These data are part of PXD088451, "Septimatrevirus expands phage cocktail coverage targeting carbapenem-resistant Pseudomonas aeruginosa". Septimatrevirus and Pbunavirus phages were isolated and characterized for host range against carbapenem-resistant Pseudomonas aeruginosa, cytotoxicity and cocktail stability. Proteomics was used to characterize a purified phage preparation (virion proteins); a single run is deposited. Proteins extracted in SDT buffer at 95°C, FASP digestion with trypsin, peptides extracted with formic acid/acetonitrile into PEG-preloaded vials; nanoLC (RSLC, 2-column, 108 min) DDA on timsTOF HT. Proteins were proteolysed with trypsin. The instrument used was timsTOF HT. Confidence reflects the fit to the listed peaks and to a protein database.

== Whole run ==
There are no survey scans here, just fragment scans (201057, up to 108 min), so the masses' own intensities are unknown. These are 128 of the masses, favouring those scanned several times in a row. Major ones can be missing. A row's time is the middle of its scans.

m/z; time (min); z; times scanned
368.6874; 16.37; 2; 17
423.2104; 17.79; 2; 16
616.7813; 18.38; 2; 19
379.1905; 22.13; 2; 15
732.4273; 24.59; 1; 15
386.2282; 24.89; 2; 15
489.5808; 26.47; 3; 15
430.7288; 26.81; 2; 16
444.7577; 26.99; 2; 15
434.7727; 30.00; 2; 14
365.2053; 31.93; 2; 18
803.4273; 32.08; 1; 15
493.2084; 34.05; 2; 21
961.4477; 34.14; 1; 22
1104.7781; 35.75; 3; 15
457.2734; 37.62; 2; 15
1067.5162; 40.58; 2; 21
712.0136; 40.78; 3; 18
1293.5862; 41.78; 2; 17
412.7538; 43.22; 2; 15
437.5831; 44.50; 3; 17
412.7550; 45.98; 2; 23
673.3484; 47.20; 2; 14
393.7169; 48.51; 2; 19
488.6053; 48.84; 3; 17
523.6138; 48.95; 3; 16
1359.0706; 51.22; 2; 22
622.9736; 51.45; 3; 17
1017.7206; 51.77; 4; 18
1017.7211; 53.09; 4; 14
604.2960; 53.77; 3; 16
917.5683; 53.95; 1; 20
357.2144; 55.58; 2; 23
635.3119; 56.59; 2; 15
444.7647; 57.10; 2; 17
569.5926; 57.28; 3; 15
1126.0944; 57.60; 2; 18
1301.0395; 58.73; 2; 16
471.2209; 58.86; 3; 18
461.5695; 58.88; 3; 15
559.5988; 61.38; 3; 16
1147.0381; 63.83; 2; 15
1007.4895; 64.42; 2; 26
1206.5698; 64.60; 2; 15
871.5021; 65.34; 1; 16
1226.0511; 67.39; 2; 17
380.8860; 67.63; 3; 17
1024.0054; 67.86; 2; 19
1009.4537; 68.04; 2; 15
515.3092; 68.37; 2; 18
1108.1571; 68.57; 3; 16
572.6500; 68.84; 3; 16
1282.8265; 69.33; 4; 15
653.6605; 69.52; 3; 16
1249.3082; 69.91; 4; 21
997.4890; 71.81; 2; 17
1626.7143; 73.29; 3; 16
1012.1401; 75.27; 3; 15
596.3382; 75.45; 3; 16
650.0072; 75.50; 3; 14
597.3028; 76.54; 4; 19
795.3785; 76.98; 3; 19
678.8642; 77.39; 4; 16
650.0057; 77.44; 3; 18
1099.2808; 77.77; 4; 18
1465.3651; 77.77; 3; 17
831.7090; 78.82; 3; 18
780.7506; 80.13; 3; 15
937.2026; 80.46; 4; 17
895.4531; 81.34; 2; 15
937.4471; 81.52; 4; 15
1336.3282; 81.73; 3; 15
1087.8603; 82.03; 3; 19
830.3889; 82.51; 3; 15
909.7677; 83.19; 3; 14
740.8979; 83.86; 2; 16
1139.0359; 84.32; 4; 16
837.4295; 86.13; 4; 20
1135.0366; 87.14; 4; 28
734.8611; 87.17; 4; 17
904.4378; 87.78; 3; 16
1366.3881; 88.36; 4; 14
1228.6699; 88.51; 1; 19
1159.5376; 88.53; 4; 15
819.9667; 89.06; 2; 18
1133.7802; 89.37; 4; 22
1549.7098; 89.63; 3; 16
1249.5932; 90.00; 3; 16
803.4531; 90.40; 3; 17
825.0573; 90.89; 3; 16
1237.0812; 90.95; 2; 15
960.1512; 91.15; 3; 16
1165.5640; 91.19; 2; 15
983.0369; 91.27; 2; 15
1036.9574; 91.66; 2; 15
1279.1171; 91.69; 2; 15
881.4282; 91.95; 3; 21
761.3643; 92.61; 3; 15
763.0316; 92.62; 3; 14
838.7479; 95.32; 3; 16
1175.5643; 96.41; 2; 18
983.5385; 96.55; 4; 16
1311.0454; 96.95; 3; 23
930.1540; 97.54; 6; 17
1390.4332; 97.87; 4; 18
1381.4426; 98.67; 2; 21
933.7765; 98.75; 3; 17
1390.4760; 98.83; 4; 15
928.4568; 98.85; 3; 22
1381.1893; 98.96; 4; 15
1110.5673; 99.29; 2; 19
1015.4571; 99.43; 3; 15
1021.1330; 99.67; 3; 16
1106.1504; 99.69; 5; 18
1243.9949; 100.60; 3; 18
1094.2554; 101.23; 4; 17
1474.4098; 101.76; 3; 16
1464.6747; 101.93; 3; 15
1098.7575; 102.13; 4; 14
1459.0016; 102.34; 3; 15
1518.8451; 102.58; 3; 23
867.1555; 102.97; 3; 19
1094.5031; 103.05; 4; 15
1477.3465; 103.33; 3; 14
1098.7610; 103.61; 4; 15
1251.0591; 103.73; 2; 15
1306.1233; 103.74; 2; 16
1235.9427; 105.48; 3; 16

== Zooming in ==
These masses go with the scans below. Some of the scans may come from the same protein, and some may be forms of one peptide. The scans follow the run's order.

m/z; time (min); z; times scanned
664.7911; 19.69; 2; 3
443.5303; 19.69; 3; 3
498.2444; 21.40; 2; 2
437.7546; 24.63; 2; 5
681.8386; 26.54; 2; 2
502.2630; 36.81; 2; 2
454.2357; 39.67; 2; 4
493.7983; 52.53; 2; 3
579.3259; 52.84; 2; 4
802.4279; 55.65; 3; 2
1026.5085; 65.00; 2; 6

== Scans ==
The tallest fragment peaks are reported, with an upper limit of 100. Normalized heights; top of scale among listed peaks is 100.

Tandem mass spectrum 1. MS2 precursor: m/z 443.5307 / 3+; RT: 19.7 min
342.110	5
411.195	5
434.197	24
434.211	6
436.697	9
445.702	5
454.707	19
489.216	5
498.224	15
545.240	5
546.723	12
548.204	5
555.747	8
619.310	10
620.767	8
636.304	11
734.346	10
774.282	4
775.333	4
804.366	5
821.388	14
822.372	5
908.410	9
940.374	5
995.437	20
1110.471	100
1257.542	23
Peptide call: AFDSSSDGKN(deam)GSR 0.90
Identified fragments: 411.195 is y8 2+ | 434.197 is y4 | 445.702 is y9-H2O 2+ | 454.707 is y9 2+ | 489.216 is y10-H2O 2+ | 498.224 is y10 2+ | 546.723 is y11-H2O 2+ | 555.747 is y11 2+ | 619.310 is y6 | 620.767 is y12-NH3 2+ | 734.346 is y7 | 821.388 is y8 | 908.410 is y9 | 995.437 is y10 | 1110.471 is y11 | 1257.542 is y12

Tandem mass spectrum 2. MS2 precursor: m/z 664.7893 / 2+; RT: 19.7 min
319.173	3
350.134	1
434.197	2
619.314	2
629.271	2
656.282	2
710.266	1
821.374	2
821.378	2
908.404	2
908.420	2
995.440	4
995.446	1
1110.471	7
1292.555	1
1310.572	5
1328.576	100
The same neutral mass as scan 1, at another charge and at about the same time. The peaks in common include scan 1's y4, y6, y8, y9, y10 and y11.
Peptide call: AFDSSSDGKN(deam)GSR 0.98
Identified fragments: 319.173 is y3 | 434.197 is y4 | 619.314 is y6 | 629.271 is y12 2+ | 656.282 is parent-NH3 2+ | 710.266 is b7 | 821.374 is y8 | 908.404 is y9 | 995.440 is y10 | 1110.471 is y11 | 1328.576 is parent

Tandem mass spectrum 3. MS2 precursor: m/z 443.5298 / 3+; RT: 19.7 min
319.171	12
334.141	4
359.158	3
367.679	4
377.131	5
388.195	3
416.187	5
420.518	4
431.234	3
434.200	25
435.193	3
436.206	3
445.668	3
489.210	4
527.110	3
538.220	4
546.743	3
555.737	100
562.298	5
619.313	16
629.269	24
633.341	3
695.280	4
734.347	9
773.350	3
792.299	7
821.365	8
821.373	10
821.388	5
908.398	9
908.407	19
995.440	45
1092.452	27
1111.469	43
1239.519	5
The same precursor as scan 1 and at about the same time. Shared peaks include that scan's y4, y6, y7, y8, y9, y10 and y11 2+.
Peptide call: AFDSSSDGKN(deam)GSR 0.99
Identified fragments: 319.171 is y3 | 334.141 is b3 | 359.158 is y7-NH3 2+ | 367.679 is y7 2+ | 377.131 is internal DSSS | 416.187 is y4-H2O | 434.200 is y4 | 489.210 is y10-H2O 2+ | 555.737 is y11 2+ | 562.298 is y5 | 619.313 is y6 | 629.269 is y12 2+ | 734.347 is y7 | 821.373 is y8 | 908.407 is y9 | 995.440 is y10 | 1092.452 is y11-H2O | 1239.519 is y12-H2O

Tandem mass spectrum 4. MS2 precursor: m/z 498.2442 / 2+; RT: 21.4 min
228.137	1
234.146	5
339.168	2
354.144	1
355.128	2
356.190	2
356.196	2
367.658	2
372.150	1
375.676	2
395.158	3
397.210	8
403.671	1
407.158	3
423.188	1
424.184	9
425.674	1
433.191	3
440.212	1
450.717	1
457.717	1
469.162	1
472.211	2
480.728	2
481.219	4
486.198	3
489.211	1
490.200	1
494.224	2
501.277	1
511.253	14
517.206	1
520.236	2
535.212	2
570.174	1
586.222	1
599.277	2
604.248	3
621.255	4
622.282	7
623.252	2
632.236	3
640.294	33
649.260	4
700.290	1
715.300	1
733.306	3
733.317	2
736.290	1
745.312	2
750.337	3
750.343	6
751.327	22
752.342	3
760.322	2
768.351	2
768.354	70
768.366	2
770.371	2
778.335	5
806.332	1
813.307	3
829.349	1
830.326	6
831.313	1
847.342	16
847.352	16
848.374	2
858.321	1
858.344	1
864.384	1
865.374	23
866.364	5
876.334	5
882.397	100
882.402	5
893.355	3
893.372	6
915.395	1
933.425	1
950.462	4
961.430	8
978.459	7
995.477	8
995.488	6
Peptide call: INQENYSK 0.99
Identified fragments: 228.137 is b2 | 234.146 is y2 | 339.168 is b3-NH3 | 354.144 is internal NQE-H2O | 356.196 is b3 | 372.150 is internal NQE | 375.676 is y6-H2O 2+ | 397.210 is y3 | 407.158 is internal ENY | 433.191 is y7-NH3 2+ | 486.198 is internal NQEN | 494.224 is y4-NH3 | 511.253 is y4 | 535.212 is internal QENY | 599.277 is b5 | 622.282 is y5-H2O | 640.294 is y5 | 745.312 is b6-NH3 | 750.343 is y6-H2O | 751.327 is y6-NH3 | 768.354 is y6 | 864.384 is y7-H2O | 865.374 is y7-NH3 | 882.397 is y7 | 995.477 is parent

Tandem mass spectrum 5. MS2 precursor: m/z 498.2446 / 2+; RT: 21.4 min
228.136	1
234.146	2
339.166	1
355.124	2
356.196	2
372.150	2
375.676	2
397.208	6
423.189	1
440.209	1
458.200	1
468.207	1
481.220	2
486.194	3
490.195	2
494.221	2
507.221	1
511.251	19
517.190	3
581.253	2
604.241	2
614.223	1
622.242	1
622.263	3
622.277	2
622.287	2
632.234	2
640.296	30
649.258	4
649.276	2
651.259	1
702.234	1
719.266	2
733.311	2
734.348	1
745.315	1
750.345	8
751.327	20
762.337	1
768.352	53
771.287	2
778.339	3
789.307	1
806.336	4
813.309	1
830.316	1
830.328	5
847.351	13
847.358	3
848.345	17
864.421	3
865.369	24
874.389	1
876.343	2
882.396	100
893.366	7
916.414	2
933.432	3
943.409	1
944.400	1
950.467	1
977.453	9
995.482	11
Same precursor as scan 4 and at about the same time. The peaks in common include scan 4's b2, b3, y2, y3, y4, y5, y6 and y7.
Peptide call: INQENYSK 0.99
Identified fragments: 228.136 is b2 | 234.146 is y2 | 339.166 is b3-NH3 | 356.196 is b3 | 372.150 is internal NQE | 375.676 is y6-H2O 2+ | 397.208 is y3 | 468.207 is b4-NH3 | 486.194 is internal NQEN | 494.221 is y4-NH3 | 511.251 is y4 | 622.287 is y5-H2O | 640.296 is y5 | 734.348 is a6 | 745.315 is b6-NH3 | 750.345 is y6-H2O | 751.327 is y6-NH3 | 762.337 is b6 | 768.352 is y6 | 865.369 is y7-NH3 | 882.396 is y7 | 995.482 is parent

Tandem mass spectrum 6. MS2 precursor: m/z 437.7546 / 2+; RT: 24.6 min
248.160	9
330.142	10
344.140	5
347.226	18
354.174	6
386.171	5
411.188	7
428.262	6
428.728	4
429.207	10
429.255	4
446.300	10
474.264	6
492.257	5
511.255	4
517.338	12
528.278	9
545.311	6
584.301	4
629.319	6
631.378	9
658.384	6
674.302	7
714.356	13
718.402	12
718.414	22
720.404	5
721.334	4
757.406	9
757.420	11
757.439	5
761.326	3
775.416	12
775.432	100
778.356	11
Peptide call: VGSNAVVTK 0.99
Identified fragments: 248.160 is y2 | 330.142 is internal GSNA | 347.226 is y3 | 429.207 is b5 | 446.300 is y4 | 511.255 is b6-NH3 | 517.338 is y5 | 528.278 is b6 | 631.378 is y6 | 718.414 is y7 | 757.420 is y8-H2O | 775.432 is y8

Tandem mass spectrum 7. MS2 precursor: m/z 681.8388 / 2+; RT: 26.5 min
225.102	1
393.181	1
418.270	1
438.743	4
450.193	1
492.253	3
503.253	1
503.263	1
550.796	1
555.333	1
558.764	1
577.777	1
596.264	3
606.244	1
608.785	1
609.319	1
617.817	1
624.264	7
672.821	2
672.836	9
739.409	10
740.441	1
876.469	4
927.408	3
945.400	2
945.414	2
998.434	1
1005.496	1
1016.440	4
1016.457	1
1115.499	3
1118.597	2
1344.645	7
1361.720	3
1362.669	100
Peptide call: EDLEHPSHAVTK 0.99
Identified fragments: 418.270 is y4 | 438.743 is y8 2+ | 503.263 is y9 2+ | 550.796 is y10-H2O 2+ | 555.333 is y5 | 596.264 is a5 | 606.244 is b5-H2O | 608.785 is b11 2+ | 624.264 is b5 | 672.836 is parent-H2O 2+ | 739.409 is y7 | 876.469 is y8 | 927.408 is b8-H2O | 945.400 is b8 | 998.434 is b9-H2O | 1005.496 is y9 | 1016.440 is b9 | 1115.499 is b10 | 1118.597 is y10 | 1362.669 is parent

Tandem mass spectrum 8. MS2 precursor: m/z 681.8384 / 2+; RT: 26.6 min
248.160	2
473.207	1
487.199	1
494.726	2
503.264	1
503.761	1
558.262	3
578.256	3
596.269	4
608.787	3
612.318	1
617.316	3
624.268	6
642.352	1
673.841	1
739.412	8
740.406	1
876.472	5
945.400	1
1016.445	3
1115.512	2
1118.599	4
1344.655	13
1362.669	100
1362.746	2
The same precursor as scan 7 and at about the same time. Recurring here: scan 7's b8, b9, b10, b11 2+, y7, y8, y9 2+ and y10.
Peptide call: EDLEHPSHAVTK 0.99
Identified fragments: 248.160 is y2 | 473.207 is b8 2+ | 487.199 is b4 | 503.264 is y9 2+ | 503.761 is y9 2+ isotope | 558.262 is b10 2+ | 596.269 is a5 | 608.787 is b11 2+ | 617.316 is y11 2+ | 624.268 is b5 | 642.352 is y6 | 739.412 is y7 | 876.472 is y8 | 945.400 is b8 | 1016.445 is b9 | 1115.512 is b10 | 1118.599 is y10 | 1362.669 is parent

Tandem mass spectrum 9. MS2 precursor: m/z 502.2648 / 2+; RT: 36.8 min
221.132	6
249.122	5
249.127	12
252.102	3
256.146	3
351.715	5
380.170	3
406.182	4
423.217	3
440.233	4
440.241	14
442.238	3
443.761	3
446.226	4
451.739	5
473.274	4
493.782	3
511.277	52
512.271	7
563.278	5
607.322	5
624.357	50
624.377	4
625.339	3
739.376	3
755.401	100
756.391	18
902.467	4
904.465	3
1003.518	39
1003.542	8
Peptide call: TFMIAHQR 0.99
Identified fragments: 221.132 is a2 | 249.122 is b2 | 256.146 is y4 2+ | 380.170 is b3 | 423.217 is y3-NH3 | 440.233 is y3 | 451.739 is y7 2+ | 511.277 is y4 | 607.322 is y5-NH3 | 624.357 is y5 | 755.401 is y6 | 902.467 is y7 | 1003.518 is parent

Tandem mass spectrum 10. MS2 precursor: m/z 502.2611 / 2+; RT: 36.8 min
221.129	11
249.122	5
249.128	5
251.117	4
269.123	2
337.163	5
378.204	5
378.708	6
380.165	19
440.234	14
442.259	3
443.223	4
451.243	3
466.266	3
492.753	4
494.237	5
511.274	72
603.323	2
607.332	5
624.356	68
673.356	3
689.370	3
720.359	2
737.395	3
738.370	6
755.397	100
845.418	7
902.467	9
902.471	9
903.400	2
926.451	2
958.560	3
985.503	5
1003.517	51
The same precursor as scan 9 and at about the same time. Recurring here: that scan's b2, b3, y3, y4, y5, y6 and y7.
Peptide call: TFMIAHQR 0.99
Identified fragments: 221.129 is a2 | 249.122 is b2 | 337.163 is internal AHQ | 378.204 is y6 2+ | 380.165 is b3 | 440.234 is y3 | 443.223 is y7-NH3 2+ | 494.237 is y4-NH3 | 511.274 is y4 | 607.332 is y5-NH3 | 624.356 is y5 | 738.370 is y6-NH3 | 755.397 is y6 | 902.467 is y7 | 1003.517 is parent

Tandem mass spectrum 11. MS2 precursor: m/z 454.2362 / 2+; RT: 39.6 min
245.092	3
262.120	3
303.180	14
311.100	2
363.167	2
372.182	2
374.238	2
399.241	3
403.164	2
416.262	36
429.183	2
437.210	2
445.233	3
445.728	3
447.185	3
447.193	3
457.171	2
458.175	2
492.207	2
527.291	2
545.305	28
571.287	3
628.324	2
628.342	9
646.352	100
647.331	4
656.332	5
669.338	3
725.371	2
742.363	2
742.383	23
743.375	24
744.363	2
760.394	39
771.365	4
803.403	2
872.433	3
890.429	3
Peptide call: FNTELGAR 0.99
Identified fragments: 245.092 is b2-NH3 | 262.120 is b2 | 303.180 is y3 | 363.167 is b3 | 416.262 is y4 | 445.233 is parent-H2O 2+ | 492.207 is b4 | 527.291 is y5-H2O | 545.305 is y5 | 628.342 is y6-H2O | 646.352 is y6 | 742.383 is y7-H2O | 743.375 is y7-NH3 | 760.394 is y7

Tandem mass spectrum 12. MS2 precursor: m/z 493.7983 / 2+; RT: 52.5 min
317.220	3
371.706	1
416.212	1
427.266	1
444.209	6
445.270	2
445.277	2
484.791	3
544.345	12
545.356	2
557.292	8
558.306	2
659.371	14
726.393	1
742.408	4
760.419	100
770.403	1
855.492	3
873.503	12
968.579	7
Peptide call: LITDVQIGK 0.99
Identified fragments: 317.220 is y3 | 371.706 is y7-H2O 2+ | 427.266 is y4-H2O | 444.209 is internal TDVQ | 445.277 is y4 | 484.791 is parent-H2O 2+ | 544.345 is y5 | 659.371 is y6 | 742.408 is y7-H2O | 760.419 is y7 | 855.492 is y8-H2O | 873.503 is y8

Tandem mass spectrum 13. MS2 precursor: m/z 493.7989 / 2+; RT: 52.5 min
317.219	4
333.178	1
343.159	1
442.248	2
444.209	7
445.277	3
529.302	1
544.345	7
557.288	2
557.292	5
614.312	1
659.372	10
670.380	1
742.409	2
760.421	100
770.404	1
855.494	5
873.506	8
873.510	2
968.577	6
Same precursor as scan 12 and at about the same time. The peaks in common include scan 12's y3, y4, y5, y6, y7 and y8.
Peptide call: LITDVQIGK 0.99
Identified fragments: 317.219 is y3 | 343.159 is internal DVQ | 444.209 is internal TDVQ | 445.277 is y4 | 544.345 is y5 | 659.372 is y6 | 670.380 is b6 | 742.409 is y7-H2O | 760.421 is y7 | 855.494 is y8-H2O | 873.506 is y8

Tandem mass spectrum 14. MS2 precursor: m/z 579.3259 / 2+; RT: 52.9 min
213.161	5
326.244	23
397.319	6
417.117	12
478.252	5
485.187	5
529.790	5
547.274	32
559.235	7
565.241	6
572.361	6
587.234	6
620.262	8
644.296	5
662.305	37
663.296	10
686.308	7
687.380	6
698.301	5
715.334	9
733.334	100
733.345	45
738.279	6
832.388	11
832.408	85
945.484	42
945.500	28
Peptide call: VLLVAN(deam)GEDVK 0.99
Identified fragments: 213.161 is b2 | 326.244 is b3 | 529.790 is y10 2+ | 547.274 is y5 | 644.296 is y6-H2O | 662.305 is y6 | 715.334 is y7-H2O | 733.334 is y7 | 832.408 is y8 | 945.484 is y9

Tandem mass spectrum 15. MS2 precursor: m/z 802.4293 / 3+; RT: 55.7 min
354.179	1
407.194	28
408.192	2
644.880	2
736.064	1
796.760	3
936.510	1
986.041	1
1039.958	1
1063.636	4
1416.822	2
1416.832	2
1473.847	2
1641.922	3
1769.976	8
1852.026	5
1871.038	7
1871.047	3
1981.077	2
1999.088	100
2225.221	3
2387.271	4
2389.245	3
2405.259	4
Peptide call: RVEVNLRPVPGAQGPAQTQPQY 0.90
Identified fragments: 354.179 is internal QPQ | 407.194 is y3 | 644.880 is b12 2+ | 796.760 is parent-NH3 3+ | 1063.636 is b9 | 1416.822 is b13 | 1473.847 is b14 | 1641.922 is b16 | 1769.976 is b17 | 1871.038 is b18 | 1981.077 is b19-H2O | 1999.088 is b19

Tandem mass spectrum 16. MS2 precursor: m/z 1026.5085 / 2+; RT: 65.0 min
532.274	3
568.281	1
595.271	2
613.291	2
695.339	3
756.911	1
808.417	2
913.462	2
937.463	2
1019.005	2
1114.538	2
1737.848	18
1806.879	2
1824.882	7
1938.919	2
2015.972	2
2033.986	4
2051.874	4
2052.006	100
Peptide call: INSPGGSPVQSGYIYDEIR 0.90
Identified fragments: 532.274 is y4 | 613.291 is b7 | 695.339 is y5 | 808.417 is y6 | 937.463 is b10 | 1737.848 is y16 | 1806.879 is y17-H2O | 1824.882 is y17 | 1938.919 is y18 | 2052.006 is parent

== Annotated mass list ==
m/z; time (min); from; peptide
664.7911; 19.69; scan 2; AFDSSSDGKN(deam)GSR
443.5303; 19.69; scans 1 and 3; AFDSSSDGKN(deam)GSR
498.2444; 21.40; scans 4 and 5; INQENYSK
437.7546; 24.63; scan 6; VGSNAVVTK
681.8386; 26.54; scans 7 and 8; EDLEHPSHAVTK
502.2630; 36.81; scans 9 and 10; TFMIAHQR
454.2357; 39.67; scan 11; FNTELGAR
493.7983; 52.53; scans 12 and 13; LITDVQIGK
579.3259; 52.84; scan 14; VLLVAN(deam)GEDVK
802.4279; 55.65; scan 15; RVEVNLRPVPGAQGPAQTQPQY
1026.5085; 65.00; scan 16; INSPGGSPVQSGYIYDEIR